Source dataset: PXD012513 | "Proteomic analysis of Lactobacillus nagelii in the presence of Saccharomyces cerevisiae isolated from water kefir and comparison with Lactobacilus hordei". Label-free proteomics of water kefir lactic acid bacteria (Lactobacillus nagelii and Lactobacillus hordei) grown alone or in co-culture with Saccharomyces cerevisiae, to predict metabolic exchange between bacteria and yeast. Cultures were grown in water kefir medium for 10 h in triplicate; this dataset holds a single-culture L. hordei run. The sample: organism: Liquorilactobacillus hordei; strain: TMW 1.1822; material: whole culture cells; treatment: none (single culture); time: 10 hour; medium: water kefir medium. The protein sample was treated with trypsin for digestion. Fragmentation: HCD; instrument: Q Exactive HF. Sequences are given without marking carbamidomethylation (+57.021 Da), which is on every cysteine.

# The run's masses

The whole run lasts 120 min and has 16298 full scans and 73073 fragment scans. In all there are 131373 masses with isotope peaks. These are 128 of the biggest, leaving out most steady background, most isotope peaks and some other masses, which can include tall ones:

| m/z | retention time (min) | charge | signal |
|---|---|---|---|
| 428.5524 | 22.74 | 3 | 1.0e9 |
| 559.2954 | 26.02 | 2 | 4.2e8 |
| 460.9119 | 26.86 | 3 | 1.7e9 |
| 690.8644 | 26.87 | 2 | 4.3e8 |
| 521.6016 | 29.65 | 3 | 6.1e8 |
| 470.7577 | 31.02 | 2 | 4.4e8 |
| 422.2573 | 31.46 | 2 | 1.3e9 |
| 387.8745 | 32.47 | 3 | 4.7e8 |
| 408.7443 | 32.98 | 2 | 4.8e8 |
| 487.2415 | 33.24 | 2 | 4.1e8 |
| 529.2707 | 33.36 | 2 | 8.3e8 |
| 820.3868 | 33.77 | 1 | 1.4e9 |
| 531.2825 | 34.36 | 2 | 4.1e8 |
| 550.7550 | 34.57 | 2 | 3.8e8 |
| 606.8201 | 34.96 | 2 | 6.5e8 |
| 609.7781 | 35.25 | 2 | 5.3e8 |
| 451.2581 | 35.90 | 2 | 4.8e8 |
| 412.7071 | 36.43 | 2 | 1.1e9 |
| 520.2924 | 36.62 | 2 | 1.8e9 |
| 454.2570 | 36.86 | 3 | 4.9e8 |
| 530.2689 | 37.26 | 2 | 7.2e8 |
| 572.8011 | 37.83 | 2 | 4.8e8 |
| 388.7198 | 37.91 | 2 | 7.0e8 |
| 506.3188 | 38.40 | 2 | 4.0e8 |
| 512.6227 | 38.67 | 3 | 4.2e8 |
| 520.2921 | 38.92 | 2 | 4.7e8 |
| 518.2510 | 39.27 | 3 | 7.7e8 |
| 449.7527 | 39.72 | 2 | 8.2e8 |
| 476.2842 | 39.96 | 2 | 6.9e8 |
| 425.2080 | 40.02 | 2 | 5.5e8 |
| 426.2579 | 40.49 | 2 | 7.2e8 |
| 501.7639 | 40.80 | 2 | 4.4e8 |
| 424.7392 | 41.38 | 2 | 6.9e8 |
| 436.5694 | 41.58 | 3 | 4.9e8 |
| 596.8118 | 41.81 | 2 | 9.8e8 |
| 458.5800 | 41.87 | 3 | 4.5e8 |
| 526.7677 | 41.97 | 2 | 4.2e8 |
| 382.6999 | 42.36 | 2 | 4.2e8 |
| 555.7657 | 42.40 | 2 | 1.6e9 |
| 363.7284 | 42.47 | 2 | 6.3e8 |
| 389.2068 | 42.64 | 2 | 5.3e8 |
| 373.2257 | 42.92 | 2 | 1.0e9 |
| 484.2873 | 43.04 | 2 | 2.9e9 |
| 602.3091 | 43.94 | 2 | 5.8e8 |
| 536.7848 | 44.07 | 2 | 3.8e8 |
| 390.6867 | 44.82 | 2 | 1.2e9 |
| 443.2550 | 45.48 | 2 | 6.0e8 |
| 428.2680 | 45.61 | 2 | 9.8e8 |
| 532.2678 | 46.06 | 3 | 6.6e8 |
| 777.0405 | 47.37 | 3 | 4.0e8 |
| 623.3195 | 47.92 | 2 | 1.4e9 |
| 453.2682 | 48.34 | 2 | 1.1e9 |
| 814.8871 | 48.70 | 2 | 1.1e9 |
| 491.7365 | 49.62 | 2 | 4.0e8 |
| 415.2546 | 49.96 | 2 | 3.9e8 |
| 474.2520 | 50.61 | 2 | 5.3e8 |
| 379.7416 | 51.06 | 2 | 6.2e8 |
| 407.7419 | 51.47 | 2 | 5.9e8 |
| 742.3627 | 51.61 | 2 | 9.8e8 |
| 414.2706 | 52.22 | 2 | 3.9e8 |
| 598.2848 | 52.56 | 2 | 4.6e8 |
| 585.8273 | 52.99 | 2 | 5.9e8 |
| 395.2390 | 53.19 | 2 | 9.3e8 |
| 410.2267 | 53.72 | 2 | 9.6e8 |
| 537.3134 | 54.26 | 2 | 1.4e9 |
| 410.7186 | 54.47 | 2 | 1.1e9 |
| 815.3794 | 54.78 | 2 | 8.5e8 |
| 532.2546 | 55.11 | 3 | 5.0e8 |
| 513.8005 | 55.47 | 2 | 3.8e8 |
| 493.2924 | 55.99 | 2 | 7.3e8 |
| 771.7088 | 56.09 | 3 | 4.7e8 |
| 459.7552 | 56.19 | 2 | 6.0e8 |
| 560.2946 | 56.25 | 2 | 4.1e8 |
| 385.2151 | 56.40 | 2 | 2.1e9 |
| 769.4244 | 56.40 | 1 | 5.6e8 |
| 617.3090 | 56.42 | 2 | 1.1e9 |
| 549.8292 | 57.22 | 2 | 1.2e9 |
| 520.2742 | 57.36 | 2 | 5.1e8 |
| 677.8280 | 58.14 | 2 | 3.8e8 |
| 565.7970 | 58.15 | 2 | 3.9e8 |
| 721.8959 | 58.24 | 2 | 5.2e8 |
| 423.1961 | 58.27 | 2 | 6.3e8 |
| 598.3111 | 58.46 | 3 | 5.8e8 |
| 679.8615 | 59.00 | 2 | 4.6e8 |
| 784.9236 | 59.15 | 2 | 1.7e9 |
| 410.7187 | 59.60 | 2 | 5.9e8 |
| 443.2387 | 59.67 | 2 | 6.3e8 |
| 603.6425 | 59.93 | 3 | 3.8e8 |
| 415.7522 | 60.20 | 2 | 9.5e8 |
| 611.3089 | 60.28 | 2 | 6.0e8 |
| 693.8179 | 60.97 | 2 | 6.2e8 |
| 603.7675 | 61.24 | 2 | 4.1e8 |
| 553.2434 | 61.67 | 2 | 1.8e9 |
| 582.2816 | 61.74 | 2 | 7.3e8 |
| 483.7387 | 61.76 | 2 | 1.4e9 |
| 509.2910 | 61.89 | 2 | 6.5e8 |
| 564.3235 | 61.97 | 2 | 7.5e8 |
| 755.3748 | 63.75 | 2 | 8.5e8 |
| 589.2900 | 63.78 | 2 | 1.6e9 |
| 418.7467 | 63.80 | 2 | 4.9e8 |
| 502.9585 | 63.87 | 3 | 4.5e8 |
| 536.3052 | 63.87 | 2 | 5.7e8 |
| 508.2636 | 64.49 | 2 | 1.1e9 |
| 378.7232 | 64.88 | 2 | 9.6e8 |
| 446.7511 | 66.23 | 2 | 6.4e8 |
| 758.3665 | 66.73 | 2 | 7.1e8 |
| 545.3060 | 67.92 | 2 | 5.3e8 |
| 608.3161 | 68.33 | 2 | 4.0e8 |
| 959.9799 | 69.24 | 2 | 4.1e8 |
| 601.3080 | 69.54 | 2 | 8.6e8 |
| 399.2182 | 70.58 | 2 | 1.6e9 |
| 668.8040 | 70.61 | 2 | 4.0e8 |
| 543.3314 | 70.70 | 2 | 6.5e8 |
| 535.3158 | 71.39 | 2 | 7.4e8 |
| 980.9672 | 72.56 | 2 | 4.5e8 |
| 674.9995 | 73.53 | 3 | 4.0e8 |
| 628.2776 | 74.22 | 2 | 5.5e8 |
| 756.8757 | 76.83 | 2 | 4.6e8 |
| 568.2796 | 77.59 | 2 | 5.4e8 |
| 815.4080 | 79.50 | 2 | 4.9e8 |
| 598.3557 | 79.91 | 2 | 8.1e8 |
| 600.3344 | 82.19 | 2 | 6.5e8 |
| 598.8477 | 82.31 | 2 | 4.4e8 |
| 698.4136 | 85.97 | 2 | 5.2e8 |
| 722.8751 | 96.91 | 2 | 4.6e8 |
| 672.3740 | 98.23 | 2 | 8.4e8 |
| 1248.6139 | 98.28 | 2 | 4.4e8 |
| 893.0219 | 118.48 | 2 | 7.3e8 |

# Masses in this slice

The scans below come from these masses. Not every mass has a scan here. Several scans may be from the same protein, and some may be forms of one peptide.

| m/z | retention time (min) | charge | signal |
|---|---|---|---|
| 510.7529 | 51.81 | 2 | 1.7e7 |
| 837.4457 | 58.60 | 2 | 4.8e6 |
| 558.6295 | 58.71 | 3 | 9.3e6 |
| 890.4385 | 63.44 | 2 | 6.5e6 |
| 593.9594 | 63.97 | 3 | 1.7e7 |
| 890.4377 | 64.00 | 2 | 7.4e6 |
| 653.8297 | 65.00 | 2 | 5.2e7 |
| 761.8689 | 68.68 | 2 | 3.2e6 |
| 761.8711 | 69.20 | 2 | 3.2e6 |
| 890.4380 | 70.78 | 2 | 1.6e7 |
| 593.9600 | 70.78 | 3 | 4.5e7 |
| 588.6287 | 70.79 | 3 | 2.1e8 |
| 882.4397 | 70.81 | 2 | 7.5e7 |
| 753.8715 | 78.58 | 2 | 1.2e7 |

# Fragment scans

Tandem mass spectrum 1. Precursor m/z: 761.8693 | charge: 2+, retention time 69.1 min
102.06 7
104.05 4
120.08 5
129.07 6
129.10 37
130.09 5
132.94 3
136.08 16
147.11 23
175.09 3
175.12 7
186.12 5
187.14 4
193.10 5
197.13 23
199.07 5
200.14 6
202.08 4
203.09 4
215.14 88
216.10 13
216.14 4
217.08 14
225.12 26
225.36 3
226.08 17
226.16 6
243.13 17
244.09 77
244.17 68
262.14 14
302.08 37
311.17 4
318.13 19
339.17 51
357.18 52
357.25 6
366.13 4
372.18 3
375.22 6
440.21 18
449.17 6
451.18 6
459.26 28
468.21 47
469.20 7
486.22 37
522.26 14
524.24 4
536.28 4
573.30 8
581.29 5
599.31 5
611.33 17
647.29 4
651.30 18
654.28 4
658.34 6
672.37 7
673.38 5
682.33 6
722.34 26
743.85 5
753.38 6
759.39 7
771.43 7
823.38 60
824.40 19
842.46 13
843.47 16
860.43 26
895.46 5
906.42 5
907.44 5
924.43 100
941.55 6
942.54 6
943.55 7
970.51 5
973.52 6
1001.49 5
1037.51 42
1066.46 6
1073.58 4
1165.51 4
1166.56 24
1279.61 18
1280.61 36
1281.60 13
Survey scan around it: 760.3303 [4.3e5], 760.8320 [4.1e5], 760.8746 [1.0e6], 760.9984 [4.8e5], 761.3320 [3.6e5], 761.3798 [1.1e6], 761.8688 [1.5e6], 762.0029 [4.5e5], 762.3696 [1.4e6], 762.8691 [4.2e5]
Peak assignments:
  147.11 y1 +K
  262.14 y2 +D
  375.22 y3 +L
  522.26 y4 +M(ox)
  651.30 y5 +E
  722.34 y6 +A
  823.38 y7 +T
  924.43 y8 +T
  1037.51 y9 +L
  1166.56 y10 +E
  1280.61 y11 +N
  243.13 b2 +EI
  357.18 b3 +N
  486.22 b4 +E
  599.31 b5 +L
  1001.49 b9
  129.10 y1-18
  130.09 y1-17
  658.34 y6-64
  759.39 y7-64
  860.43 y8-64
  906.42 y8-18
  973.52 y9-64
  225.12 b2-18
  339.17 b3-18
  468.21 b4-18
  581.29 b5-18
  682.33 b6-18
  102.06 a1
  215.14 a2
  216.10 int(NE-28)
  226.08 int(NE-18)
  244.09 int(NE)
  449.17 int(TAEM(ox))
  104.05 immonium M
Possible sequences:
- EINELTTAEM(ox)LDK, probability 0.99
From: Large ribosomal subunit protein uL29 (rpmC, A0A3Q8C8K8, Liquorilactobacillus hordei)

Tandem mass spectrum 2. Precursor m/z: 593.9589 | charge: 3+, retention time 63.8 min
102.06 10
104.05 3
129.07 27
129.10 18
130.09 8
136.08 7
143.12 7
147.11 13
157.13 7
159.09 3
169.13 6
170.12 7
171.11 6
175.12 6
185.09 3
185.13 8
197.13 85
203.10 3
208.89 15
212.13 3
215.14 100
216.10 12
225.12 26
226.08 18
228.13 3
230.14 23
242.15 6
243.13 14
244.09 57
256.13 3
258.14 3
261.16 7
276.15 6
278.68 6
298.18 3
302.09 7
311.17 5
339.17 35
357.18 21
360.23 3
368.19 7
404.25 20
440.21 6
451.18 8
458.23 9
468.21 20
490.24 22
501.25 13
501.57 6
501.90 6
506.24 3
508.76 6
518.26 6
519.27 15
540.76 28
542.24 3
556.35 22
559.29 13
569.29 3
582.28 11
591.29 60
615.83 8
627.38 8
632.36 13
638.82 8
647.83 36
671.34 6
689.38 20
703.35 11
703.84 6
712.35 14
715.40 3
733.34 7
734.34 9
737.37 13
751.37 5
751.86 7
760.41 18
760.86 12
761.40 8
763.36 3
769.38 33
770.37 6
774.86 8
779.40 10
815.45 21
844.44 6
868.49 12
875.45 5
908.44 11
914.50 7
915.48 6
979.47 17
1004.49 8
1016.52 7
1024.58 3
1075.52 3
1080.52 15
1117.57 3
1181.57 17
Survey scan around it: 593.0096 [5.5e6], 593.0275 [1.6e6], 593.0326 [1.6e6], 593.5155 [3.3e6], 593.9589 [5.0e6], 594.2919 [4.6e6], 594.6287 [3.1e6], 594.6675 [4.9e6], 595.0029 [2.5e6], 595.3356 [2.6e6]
Relative to scan 1, the neutral mass is about 257.13 Da heavier. Recurring here: that scan's b2, b3 and y1. Moved by the same mass: scan 1's y2 to 519.27 (y4 here), y3 to 632.36 (y5 here), y4 to 779.40 (y6 here), y5 to 908.44 (y7 here), y6 to 979.47 (y8 here).
Peak assignments:
  147.11 y1 +K
  276.15 y2 +E
  404.25 y3 +K
  519.27 y4 +D
  632.36 y5 +L
  779.40 y6 +M(ox)
  908.44 y7 +E
  979.47 y8 +A
  490.24 y8^2+
  1080.52 y9 +T
  540.76 y9^2+
  1181.57 y10 +T
  591.29 y10^2+
  647.83 y11^2+ +L
  712.35 y12^2+ +E
  769.38 y13^2+ +N
  243.13 b2 +EI
  357.18 b3 +N
  129.10 y1-18
  130.09 y1-17
  258.14 y2-18
  715.40 y6-64
  761.40 y6-18
  844.44 y7-64
  915.48 y8-64
  1016.52 y9-64
  1117.57 y10-64
  559.29 y10-64^2+
  615.83 y11-64^2+
  638.82 y11-18^2+
  703.35 y12-18^2+
  703.84 y12-17^2+
  737.37 y13-64^2+
  760.86 y13-17^2+
  225.12 b2-18
  339.17 b3-18
  468.21 b4-18
  582.28 b5-17
  102.06 a1
  215.14 a2
  185.09 int(TT-18)
  203.10 int(TT)
  216.10 int(NE-28)
  226.08 int(NE-18)
  228.13 int(IN)
  244.09 int(NE)
  104.05 immonium M
Possible sequences:
- EINELTTAEM(ox)LDKEK, probability 0.99
From: Large ribosomal subunit protein uL29 (rpmC, A0A3Q8C8K8, Liquorilactobacillus hordei)
Probably mixed in: LQDNKVAVVGMAPVVNK (3+), giving b2 242.15, y2 261.16, y3 360.23, y5 556.35, y8 815.45, b8 868.49, b10 1024.58

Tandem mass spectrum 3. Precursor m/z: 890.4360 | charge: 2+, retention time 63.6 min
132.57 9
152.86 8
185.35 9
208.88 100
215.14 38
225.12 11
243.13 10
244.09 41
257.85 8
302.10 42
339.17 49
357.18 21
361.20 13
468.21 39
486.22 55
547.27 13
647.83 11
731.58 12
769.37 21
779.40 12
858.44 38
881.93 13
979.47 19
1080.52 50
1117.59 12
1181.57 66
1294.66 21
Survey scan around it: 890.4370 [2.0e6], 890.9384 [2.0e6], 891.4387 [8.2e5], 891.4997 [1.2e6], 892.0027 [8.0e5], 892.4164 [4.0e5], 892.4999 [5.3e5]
The same neutral mass as scan 2, in a different charge state and at about the same time. The peaks in common include that scan's b2, b3, y6, y8, y9, y10, y11^2+ and y13^2+.
Peak assignments:
  779.40 y6
  979.47 y8 +AE
  1080.52 y9 +T
  1181.57 y10 +T
  1294.66 y11 +L
  647.83 y11^2+
  769.37 y13^2+ +NE
  243.13 b2 +EI
  357.18 b3 +N
  486.22 b4 +E
  225.12 b2-18
  339.17 b3-18
  468.21 b4-18
  215.14 a2
  858.44 prec-64^2+
  881.93 prec-17^2+
  244.09 int(NE)
Possible sequences:
- EINELTTAEM(ox)LDKEK, probability 0.99
From: Large ribosomal subunit protein uL29 (rpmC, A0A3Q8C8K8, Liquorilactobacillus hordei)

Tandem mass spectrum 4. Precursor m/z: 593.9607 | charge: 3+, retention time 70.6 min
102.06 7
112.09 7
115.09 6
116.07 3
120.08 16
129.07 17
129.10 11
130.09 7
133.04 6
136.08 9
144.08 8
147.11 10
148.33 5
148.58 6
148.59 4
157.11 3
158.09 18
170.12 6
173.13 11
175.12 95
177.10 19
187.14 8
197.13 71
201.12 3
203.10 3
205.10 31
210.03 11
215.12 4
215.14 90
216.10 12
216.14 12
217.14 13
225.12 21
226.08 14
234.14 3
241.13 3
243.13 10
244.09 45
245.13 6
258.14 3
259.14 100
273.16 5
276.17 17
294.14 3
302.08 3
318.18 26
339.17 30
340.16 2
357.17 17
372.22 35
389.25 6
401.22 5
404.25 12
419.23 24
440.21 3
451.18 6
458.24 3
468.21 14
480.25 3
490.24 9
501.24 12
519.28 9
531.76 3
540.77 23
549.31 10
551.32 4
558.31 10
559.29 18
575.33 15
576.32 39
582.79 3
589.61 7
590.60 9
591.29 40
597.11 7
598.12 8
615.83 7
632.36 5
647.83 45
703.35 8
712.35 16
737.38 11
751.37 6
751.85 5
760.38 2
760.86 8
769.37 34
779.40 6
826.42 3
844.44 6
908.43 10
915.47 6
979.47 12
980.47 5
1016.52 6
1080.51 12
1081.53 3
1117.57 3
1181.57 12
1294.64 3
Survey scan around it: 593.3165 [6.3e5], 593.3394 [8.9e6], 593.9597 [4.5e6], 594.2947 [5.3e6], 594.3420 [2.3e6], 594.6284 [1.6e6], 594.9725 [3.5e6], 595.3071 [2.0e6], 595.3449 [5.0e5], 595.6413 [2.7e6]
Same neutral mass as scan 3, in a different charge state, but 7 min later. Recurring here: scan 3's b3, y6, y8, y9, y10, y11, y11^2+ and y13^2+.
Peak assignments:
  147.11 y1 +K
  404.25 y3 +KE
  519.28 y4 +D
  632.36 y5 +L
  779.40 y6 +M(ox)
  908.43 y7 +E
  979.47 y8 +A
  490.24 y8^2+
  1080.51 y9 +T
  540.77 y9^2+
  1181.57 y10 +T
  591.29 y10^2+
  1294.64 y11 +L
  647.83 y11^2+
  712.35 y12^2+ +E
  769.37 y13^2+ +N
  243.13 b2 +EI
  357.17 b3 +N
  129.10 y1-18
  130.09 y1-17
  258.14 y2-18
  844.44 y7-64
  915.47 y8-64
  458.24 y8-64^2+
  1016.52 y9-64
  531.76 y9-18^2+
  1117.57 y10-64
  582.79 y10-17^2+
  615.83 y11-64^2+
  703.35 y12-18^2+
  737.38 y13-64^2+
  760.38 y13-18^2+
  760.86 y13-17^2+
  225.12 b2-18
  339.17 b3-18
  468.21 b4-18
  102.06 a1
  215.14 a2
Possible sequences:
- EINELTTAEM(ox)LDKEK, probability 0.99
From: Large ribosomal subunit protein uL29 (rpmC, A0A3Q8C8K8, Liquorilactobacillus hordei)

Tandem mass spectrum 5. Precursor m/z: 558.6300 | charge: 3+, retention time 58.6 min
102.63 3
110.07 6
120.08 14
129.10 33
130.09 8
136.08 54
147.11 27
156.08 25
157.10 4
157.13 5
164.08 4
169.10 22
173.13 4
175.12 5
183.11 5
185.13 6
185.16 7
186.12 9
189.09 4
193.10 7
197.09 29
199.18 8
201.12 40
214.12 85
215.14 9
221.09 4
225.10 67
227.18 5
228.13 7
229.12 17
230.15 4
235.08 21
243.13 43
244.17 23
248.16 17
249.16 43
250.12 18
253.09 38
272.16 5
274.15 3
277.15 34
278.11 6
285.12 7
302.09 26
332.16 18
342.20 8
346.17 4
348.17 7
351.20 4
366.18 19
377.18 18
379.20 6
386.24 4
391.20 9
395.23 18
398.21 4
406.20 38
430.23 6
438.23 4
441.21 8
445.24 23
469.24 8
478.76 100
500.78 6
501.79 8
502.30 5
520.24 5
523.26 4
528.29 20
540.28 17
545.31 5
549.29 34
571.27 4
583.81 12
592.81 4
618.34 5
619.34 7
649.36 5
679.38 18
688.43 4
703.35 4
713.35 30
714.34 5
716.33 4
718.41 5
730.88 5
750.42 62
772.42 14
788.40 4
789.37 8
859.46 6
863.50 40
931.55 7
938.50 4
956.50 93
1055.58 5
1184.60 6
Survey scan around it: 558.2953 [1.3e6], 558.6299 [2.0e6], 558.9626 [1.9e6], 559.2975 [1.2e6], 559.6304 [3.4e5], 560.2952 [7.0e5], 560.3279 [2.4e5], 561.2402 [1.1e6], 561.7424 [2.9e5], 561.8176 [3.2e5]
Peak assignments:
  147.11 y1 +K
  244.17 y2 +P
  386.24 y4 +AA
  772.42 y7 +EEK
  859.46 y8 +S
  430.23 y8^2+
  956.50 y9 +P
  478.76 y9^2+
  1055.58 y10 +V
  528.29 y10^2+
  1184.60 y11 +E
  592.81 y11^2+
  649.36 y12^2+ +L
  730.88 y13^2+ +Y
  214.12 b2 +VN
  377.18 b3 +Y
  129.10 y1-18
  130.09 y1-17
  249.16 y5-17^2+
  938.50 y9-18
  583.81 y11-18^2+
  197.09 b2-17
  186.12 a2
  342.20 int(LEV)
  391.20 int(NYL)
  406.20 int(YLE)
  520.24 int(NYLE)
  571.27 int(PSEEK)
  136.08 immonium Y
Possible sequences:
- VNYLEVPSEEKAAPK, probability 0.99
From: LemA family protein (BSQ49_02515, A0A3Q8CSC3, Liquorilactobacillus hordei)

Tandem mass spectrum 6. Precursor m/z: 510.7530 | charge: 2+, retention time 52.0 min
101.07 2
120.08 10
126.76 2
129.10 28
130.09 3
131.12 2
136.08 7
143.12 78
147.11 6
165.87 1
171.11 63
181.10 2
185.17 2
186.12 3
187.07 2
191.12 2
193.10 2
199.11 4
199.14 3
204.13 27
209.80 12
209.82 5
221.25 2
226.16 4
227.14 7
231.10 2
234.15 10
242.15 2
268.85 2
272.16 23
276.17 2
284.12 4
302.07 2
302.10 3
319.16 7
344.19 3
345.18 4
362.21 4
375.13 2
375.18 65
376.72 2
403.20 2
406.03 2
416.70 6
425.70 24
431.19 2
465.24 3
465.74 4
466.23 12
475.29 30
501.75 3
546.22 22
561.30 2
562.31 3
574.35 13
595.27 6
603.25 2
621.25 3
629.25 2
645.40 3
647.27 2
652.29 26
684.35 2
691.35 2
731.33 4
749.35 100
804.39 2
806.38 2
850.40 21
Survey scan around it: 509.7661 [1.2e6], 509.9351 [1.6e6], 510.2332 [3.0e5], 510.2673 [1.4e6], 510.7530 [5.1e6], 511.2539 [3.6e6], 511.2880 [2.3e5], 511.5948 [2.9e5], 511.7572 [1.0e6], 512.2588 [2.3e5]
Peak assignments: no assignments
Possible sequences: none found

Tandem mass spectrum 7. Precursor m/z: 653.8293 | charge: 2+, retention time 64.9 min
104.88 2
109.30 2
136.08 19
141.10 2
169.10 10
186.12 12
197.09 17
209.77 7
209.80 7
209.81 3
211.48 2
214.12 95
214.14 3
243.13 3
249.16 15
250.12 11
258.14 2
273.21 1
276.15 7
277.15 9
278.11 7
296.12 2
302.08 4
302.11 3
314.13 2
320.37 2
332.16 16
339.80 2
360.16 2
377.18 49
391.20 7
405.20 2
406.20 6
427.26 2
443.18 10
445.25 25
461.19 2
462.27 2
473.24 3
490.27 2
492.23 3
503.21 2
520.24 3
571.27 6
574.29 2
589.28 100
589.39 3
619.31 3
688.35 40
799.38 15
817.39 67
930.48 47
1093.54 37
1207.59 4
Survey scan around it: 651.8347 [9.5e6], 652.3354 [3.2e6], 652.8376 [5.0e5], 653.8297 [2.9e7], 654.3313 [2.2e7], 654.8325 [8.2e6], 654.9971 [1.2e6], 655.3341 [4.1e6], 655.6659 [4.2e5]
Compared with scan 5, this peptide measures about 367.22 Da lighter. The peaks in common include that scan's b2 and b3. Moved by the same mass: scan 5's y7 to 405.20 (y3 here), y8 to 492.23 (y4 here), y9 to 589.28 (y5 here), y10 to 688.35 (y6 here), y11 to 817.39 (y7 here).
Peak assignments:
  276.15 y2 +EK
  405.20 y3 +E
  492.23 y4 +S
  589.28 y5 +P
  688.35 y6 +V
  817.39 y7 +E
  930.48 y8 +L
  1093.54 y9 +Y
  1207.59 y10 +N
  214.12 b2 +VN
  377.18 b3 +Y
  490.27 b4 +L
  619.31 b5 +E
  258.14 y2-18
  571.27 y5-18
  799.38 y7-18
  197.09 b2-17
  360.16 b3-17
  473.24 b4-17
  186.12 a2
  462.27 a4
  243.13 int(LE)
  249.16 int(YL-28)
  250.12 int(NY-28)
  277.15 int(YL)
  278.11 int(NY)
  296.12 int(PSE-18)
  314.13 int(PSE)
  391.20 int(NYL)
  406.20 int(YLE)
  443.18 int(PSEE)
  520.24 int(NYLE)
  136.08 immonium Y
Possible sequences:
- VNYLEVPSEEK, probability 0.99
From: LemA family protein (BSQ49_02515, A0A3Q8CSC3, Liquorilactobacillus hordei)

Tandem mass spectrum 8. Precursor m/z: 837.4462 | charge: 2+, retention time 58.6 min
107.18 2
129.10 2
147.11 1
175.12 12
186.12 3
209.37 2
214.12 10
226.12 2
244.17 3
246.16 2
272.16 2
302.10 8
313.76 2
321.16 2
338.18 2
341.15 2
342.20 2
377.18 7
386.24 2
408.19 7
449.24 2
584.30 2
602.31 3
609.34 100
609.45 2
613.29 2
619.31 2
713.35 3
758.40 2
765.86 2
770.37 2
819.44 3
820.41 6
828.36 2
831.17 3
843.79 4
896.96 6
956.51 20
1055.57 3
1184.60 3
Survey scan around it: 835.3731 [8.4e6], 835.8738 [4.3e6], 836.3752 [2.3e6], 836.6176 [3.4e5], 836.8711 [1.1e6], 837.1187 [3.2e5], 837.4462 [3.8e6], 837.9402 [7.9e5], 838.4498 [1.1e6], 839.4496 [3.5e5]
Same neutral mass as scan 5, in a different charge state and at about the same time. The peaks in common include scan 5's b2, b3, y1, y2, y4, y9, y10 and y11.
Peak assignments:
  147.11 y1 +K
  244.17 y2 +P
  386.24 y4 +AA
  956.51 y9
  1055.57 y10 +V
  1184.60 y11 +E
  214.12 b2 +VN
  377.18 b3 +Y
  619.31 b5 +LE
  129.10 y1-18
  584.30 y11-17^2+
  186.12 a2
  342.20 int(LEV)
Possible sequences:
- VNYLEVPSEEKAAPK, probability 0.90
From: LemA family protein (BSQ49_02515, A0A3Q8CSC3, Liquorilactobacillus hordei)

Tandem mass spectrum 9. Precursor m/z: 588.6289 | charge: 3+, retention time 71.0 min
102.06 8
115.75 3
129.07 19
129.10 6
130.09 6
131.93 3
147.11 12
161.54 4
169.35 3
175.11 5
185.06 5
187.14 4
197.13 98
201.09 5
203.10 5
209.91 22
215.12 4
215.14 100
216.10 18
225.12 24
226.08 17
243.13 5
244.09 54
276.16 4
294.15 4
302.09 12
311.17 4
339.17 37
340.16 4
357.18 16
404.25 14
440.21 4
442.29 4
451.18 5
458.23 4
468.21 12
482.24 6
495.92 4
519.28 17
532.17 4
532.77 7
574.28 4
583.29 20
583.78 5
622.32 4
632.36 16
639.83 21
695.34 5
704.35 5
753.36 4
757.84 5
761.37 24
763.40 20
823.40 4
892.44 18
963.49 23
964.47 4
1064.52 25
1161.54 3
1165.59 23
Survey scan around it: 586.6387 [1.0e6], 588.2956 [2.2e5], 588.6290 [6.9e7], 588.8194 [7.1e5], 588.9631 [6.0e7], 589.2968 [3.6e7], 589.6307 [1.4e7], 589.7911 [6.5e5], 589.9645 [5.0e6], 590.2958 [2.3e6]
Against scan 2, the neutral mass is about 15.99 Da lighter. The peaks in common include scan 2's b2, b3, y1, y2, y3, y4 and y5. Shifted by that mass, divided by the ion's charge: that scan's y6 to 763.40, y7 to 892.44, y8 to 963.49, y8^2+ to 482.24, y9 to 1064.52.
Peak assignments:
  147.11 y1 +K
  276.16 y2 +E
  404.25 y3 +K
  519.28 y4 +D
  632.36 y5 +L
  763.40 y6 +M
  892.44 y7 +E
  963.49 y8 +A
  482.24 y8^2+
  1064.52 y9 +T
  532.77 y9^2+
  1165.59 y10 +T
  583.29 y10^2+
  639.83 y11^2+ +L
  704.35 y12^2+ +E
  761.37 y13^2+ +N
  243.13 b2 +EI
  357.18 b3 +N
  129.10 y1-18
  130.09 y1-17
  574.28 y10-18^2+
  695.34 y12-18^2+
  225.12 b2-18
  339.17 b3-18
  468.21 b4-18
  102.06 a1
  215.14 a2
  175.11 int(TT-28)
  201.09 int(AE)
  203.10 int(TT)
  216.10 int(NE-28)
  226.08 int(NE-18)
  244.09 int(NE)
  458.23 int(NELT)
Possible sequences:
- EINELTTAEMLDKEK, probability 0.99
From: Large ribosomal subunit protein uL29 (rpmC, A0A3Q8C8K8, Liquorilactobacillus hordei)

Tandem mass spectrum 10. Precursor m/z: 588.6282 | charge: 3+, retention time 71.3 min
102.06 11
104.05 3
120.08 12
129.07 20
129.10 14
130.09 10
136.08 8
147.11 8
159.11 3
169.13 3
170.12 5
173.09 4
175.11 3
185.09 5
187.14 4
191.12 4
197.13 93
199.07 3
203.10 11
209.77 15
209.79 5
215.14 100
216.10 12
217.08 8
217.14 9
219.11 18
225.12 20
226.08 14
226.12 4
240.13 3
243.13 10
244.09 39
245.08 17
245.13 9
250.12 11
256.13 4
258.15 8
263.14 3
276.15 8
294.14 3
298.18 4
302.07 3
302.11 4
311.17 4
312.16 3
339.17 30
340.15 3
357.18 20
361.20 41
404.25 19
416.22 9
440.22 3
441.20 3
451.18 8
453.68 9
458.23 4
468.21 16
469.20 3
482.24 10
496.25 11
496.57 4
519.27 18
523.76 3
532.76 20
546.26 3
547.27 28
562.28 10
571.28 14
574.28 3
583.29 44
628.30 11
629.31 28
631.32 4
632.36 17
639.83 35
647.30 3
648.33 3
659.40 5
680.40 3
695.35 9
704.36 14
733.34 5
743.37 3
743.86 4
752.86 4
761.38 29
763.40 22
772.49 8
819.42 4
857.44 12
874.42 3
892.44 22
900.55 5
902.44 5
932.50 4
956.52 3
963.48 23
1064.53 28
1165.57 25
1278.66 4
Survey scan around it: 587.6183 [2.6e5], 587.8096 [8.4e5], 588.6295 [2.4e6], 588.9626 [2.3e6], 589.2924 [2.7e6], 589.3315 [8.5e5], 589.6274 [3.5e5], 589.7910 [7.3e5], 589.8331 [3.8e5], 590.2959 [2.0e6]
Same precursor as scan 9 and at about the same time. Shared peaks include scan 9's y8^2+, y9, y9^2+, y10, y10^2+, y11^2+, y12^2+ and y13^2+.
Peak assignments:
  147.11 y1 +K
  276.15 y2 +E
  404.25 y3 +K
  519.27 y4 +D
  632.36 y5 +L
  763.40 y6 +M
  892.44 y7 +E
  963.48 y8 +A
  482.24 y8^2+
  1064.53 y9 +T
  532.76 y9^2+
  1165.57 y10 +T
  583.29 y10^2+
  1278.66 y11 +L
  639.83 y11^2+
  704.36 y12^2+ +E
  761.38 y13^2+ +N
  243.13 b2 +EI
  357.18 b3 +N
  129.10 y1-18
  130.09 y1-17
  258.15 y2-18
  874.42 y7-18
  523.76 y9-18^2+
  574.28 y10-18^2+
  631.32 y11-17^2+
  695.35 y12-18^2+
  752.86 y13-17^2+
  225.12 b2-18
  339.17 b3-18
  340.15 b3-17
  468.21 b4-18
  469.20 b4-17
  102.06 a1
  215.14 a2
  173.09 int(TA)
  175.11 int(TT-28)
  185.09 int(TT-18)
  203.10 int(TT)
  216.10 int(NE-28)
  217.14 int(ML-28)
  226.08 int(NE-18)
  244.09 int(NE)
  245.13 int(ML)
  458.23 int(NELT)
  104.05 immonium M
Possible sequences:
- EINELTTAEMLDKEK, probability 0.99
From: Large ribosomal subunit protein uL29 (rpmC, A0A3Q8C8K8, Liquorilactobacillus hordei)

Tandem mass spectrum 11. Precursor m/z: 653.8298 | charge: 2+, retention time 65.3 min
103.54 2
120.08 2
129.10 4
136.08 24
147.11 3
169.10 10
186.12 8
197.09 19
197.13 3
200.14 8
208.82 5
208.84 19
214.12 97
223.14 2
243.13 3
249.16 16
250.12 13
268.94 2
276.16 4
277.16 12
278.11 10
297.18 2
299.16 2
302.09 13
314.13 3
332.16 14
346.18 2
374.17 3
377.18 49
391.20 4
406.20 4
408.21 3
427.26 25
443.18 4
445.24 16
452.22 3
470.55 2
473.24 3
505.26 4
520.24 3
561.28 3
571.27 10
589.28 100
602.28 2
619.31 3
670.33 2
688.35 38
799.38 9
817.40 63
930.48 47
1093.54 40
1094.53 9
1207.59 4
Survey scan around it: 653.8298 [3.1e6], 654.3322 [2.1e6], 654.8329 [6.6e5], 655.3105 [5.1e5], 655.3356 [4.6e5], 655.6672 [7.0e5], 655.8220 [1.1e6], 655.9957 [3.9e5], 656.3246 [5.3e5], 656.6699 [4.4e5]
The same precursor as scan 7 and at about the same time. Shared peaks include scan 7's b5, y2, y5, y6, y7, y8, y9 and y10.
Peak assignments:
  147.11 y1 +K
  276.16 y2 +E
  589.28 y5 +PSE
  688.35 y6 +V
  817.40 y7 +E
  930.48 y8 +L
  1093.54 y9 +Y
  1207.59 y10 +N
  214.12 b2 +VN
  377.18 b3 +Y
  619.31 b5 +LE
  129.10 y1-18
  571.27 y5-18
  799.38 y7-18
  197.09 b2-17
  473.24 b4-17
  602.28 b5-17
  186.12 a2
  243.13 int(LE)
  249.16 int(YL-28)
  250.12 int(NY-28)
  277.16 int(YL)
  278.11 int(NY)
  314.13 int(PSE)
  391.20 int(NYL)
  406.20 int(YLE)
  443.18 int(PSEE)
  505.26 int(YLEV)
  520.24 int(NYLE)
  136.08 immonium Y
Possible sequences:
- VNYLEVPSEEK, probability 0.99
From: LemA family protein (BSQ49_02515, A0A3Q8CSC3, Liquorilactobacillus hordei)

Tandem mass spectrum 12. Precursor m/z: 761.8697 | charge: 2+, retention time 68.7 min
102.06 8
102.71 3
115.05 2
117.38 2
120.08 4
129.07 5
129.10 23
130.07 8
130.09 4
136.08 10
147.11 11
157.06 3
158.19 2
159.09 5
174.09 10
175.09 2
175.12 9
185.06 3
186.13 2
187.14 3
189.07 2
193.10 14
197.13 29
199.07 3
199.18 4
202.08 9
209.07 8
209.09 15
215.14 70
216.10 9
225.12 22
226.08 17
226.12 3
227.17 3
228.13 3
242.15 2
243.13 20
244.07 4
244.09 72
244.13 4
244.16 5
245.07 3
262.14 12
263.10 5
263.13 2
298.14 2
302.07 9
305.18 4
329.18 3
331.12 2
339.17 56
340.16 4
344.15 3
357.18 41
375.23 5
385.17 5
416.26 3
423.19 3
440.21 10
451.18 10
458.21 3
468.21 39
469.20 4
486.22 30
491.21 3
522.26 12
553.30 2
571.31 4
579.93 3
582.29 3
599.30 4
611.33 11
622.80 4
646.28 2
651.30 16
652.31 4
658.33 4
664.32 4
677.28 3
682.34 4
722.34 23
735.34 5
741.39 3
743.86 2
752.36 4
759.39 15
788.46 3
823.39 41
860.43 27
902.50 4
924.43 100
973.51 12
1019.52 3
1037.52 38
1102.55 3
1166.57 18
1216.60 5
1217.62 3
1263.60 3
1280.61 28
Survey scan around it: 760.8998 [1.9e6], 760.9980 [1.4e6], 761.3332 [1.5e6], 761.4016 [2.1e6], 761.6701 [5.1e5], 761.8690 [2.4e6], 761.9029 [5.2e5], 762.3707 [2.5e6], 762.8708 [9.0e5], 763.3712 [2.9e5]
The same precursor as scan 1 and at about the same time. The peaks in common include scan 1's y4, y5, y6, y7, y8, y9, y10 and y11.
Peak assignments:
  147.11 y1 +K
  262.14 y2 +D
  375.23 y3 +L
  522.26 y4 +M(ox)
  651.30 y5 +E
  722.34 y6 +A
  823.39 y7 +T
  924.43 y8 +T
  1037.52 y9 +L
  1166.57 y10 +E
  1280.61 y11 +N
  243.13 b2 +EI
  357.18 b3 +N
  486.22 b4 +E
  599.30 b5 +L
  129.10 y1-18
  130.09 y1-17
  244.13 y2-18
  759.39 y7-64
  860.43 y8-64
  973.51 y9-64
  1019.52 y9-18
  1216.60 y11-64
  225.12 b2-18
  339.17 b3-18
  468.21 b4-18
  682.34 b6-18
  102.06 a1
  215.14 a2
  329.18 a3
  571.31 a5
  216.10 int(NE-28)
  226.08 int(NE-18)
  228.13 int(IN)
  244.09 int(NE)
Possible sequences:
- EINELTTAEM(ox)LDK, probability 0.99
From: Large ribosomal subunit protein uL29 (rpmC, A0A3Q8C8K8, Liquorilactobacillus hordei)

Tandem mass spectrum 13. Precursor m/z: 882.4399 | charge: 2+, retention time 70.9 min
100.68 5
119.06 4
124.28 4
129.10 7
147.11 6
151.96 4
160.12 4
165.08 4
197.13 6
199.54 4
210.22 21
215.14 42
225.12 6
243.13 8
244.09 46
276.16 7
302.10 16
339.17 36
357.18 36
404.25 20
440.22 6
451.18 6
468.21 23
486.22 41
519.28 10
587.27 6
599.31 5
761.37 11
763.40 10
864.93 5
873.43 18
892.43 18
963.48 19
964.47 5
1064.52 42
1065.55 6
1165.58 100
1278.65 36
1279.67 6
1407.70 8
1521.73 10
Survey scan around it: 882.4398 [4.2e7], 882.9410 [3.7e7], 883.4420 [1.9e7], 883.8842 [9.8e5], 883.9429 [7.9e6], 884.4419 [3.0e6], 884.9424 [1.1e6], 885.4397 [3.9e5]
Same neutral mass as scan 9, at another charge and at about the same time. The peaks in common include scan 9's y3, y4, y6, y7, y8, y9, y10 and y13^2+.
Peak assignments:
  147.11 y1 +K
  276.16 y2 +E
  404.25 y3 +K
  519.28 y4 +D
  763.40 y6 +ML
  892.43 y7 +E
  963.48 y8 +A
  1064.52 y9 +T
  1165.58 y10 +T
  1278.65 y11 +L
  1407.70 y12 +E
  1521.73 y13 +N
  761.37 y13^2+
  243.13 b2 +EI
  357.18 b3 +N
  486.22 b4 +E
  599.31 b5 +L
  129.10 y1-18
  225.12 b2-18
  339.17 b3-18
  468.21 b4-18
  215.14 a2
  873.43 prec-18^2+
  244.09 int(NE)
Possible sequences:
- EINELTTAEMLDKEK, probability 0.99
From: Large ribosomal subunit protein uL29 (rpmC, A0A3Q8C8K8, Liquorilactobacillus hordei)

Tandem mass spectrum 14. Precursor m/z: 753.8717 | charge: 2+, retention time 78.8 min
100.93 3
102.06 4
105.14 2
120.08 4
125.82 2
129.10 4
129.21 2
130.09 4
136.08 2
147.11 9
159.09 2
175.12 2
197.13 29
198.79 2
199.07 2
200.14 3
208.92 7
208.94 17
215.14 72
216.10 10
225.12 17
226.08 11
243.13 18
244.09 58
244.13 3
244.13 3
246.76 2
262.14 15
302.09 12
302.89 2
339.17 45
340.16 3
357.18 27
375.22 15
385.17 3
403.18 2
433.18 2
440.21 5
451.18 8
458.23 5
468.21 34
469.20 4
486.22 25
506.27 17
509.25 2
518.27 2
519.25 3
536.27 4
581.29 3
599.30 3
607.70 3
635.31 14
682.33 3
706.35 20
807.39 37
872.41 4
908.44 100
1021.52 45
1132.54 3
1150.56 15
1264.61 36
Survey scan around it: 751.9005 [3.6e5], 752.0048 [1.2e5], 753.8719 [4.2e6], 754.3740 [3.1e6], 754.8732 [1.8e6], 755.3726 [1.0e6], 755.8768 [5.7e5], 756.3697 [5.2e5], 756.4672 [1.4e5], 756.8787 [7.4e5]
Relative to scan 1, the neutral mass is about 16.00 Da lighter. Shared peaks include that scan's b2, b3, b4, b5, y1, y2 and y3. Shifted by that mass: scan 1's y4 to 506.27, y5 to 635.31, y6 to 706.35, y7 to 807.39, y8 to 908.44.
Peak assignments:
  147.11 y1 +K
  262.14 y2 +D
  375.22 y3 +L
  506.27 y4 +M
  635.31 y5 +E
  706.35 y6 +A
  807.39 y7 +T
  908.44 y8 +T
  1021.52 y9 +L
  1150.56 y10 +E
  1264.61 y11 +N
  243.13 b2 +EI
  357.18 b3 +N
  486.22 b4 +E
  599.30 b5 +L
  129.10 y1-18
  130.09 y1-17
  244.13 y2-18
  1132.54 y10-18
  225.12 b2-18
  339.17 b3-18
  340.16 b3-17
  468.21 b4-18
  581.29 b5-18
  682.33 b6-18
  102.06 a1
  215.14 a2
  458.23 a4
  216.10 int(NE-28)
  226.08 int(NE-18)
  244.09 int(NE)
  403.18 int(TTAE)
  433.18 int(TAEM)
Possible sequences:
- EINELTTAEMLDK, probability 0.99
From: Large ribosomal subunit protein uL29 (rpmC, A0A3Q8C8K8, Liquorilactobacillus hordei)

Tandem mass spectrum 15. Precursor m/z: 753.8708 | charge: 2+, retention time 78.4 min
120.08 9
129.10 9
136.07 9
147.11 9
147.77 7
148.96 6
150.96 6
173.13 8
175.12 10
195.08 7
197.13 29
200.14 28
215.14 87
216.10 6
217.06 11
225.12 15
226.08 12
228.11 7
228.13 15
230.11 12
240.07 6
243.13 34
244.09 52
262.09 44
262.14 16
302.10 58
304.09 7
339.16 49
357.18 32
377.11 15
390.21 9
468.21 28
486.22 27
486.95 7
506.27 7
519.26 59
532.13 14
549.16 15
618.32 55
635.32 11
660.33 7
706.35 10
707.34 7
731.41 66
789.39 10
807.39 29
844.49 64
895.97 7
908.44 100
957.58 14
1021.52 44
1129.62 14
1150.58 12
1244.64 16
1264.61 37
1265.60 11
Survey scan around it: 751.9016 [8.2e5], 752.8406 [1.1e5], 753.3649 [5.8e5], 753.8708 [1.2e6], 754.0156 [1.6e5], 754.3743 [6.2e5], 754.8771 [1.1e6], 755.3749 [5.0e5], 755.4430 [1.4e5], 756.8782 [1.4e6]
The same precursor as scan 14 and at about the same time. Recurring here: that scan's y4, y5, y6, y7, y8, y9, y10 and y11.
Peak assignments:
  147.11 y1 +K
  262.14 y2 +D
  506.27 y4 +ML
  635.32 y5 +E
  706.35 y6 +A
  807.39 y7 +T
  908.44 y8 +T
  1021.52 y9 +L
  1150.58 y10 +E
  1264.61 y11 +N
  243.13 b2 +EI
  357.18 b3 +N
  486.22 b4 +E
  129.10 y1-18
  789.39 y7-18
  225.12 b2-18
  339.16 b3-18
  468.21 b4-18
  215.14 a2
  200.14 int(IN-28)
  216.10 int(NE-28)
  226.08 int(NE-18)
  228.13 int(IN)
  244.09 int(NE)
Possible sequences:
- EINELTTAEMLDK, probability 0.99
From: Large ribosomal subunit protein uL29 (rpmC, A0A3Q8C8K8, Liquorilactobacillus hordei)

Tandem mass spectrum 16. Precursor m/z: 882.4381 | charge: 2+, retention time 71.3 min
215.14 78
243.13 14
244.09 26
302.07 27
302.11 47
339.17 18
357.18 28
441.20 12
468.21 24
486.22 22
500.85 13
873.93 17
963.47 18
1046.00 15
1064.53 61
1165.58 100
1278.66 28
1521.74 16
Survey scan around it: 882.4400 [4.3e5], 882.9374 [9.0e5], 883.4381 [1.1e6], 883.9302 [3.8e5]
The same neutral mass as scan 10, at another charge and at about the same time. The peaks in common include scan 10's b2, b3, y8, y9, y10 and y11.
Peak assignments:
  963.47 y8
  1064.53 y9 +T
  1165.58 y10 +T
  1278.66 y11 +L
  1521.74 y13 +NE
  243.13 b2 +EI
  357.18 b3 +N
  486.22 b4 +E
  339.17 b3-18
  468.21 b4-18
  215.14 a2
  873.93 prec-17^2+
  244.09 int(NE)
Possible sequences:
- EINELTTAEMLDKEK, probability 0.90
From: Large ribosomal subunit protein uL29 (rpmC, A0A3Q8C8K8, Liquorilactobacillus hordei)

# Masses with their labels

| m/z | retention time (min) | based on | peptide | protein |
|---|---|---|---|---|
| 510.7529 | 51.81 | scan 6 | unknown | - |
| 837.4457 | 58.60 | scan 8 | VNYLEVPSEEKAAPK | LemA family protein (A0A3Q8CSC3) |
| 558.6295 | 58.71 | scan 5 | VNYLEVPSEEKAAPK | LemA family protein (A0A3Q8CSC3) |
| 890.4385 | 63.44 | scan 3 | EINELTTAEM(ox)LDKEK | rpmC |
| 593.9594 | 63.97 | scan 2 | EINELTTAEM(ox)LDKEK | rpmC |
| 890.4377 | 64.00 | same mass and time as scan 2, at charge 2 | EINELTTAEM(ox)LDKEK | rpmC |
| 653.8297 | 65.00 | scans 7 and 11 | VNYLEVPSEEK | LemA family protein (A0A3Q8CSC3) |
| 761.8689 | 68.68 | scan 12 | EINELTTAEM(ox)LDK | rpmC |
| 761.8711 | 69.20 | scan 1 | EINELTTAEM(ox)LDK | rpmC |
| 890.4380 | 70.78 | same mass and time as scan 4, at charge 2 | EINELTTAEM(ox)LDKEK | rpmC |
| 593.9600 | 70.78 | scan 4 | EINELTTAEM(ox)LDKEK | rpmC |
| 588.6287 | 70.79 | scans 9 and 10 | EINELTTAEMLDKEK | rpmC |
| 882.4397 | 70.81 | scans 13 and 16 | EINELTTAEMLDKEK | rpmC |
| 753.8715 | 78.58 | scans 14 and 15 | EINELTTAEMLDK | rpmC |

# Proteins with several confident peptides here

- Scans 1, 2, 3, 4, 9, 10, 12, 13, 14, 15 and 16: 2 peptides of Large ribosomal subunit protein uL29 (rpmC, A0A3Q8C8K8, Liquorilactobacillus hordei). These scans cover residues 5-19 of its 64 residues.
- Scans 5, 7, 8 and 11: 2 peptides of LemA family protein (BSQ49_02515, A0A3Q8CSC3, Liquorilactobacillus hordei). These scans cover residues 167-181 of its 185 residues.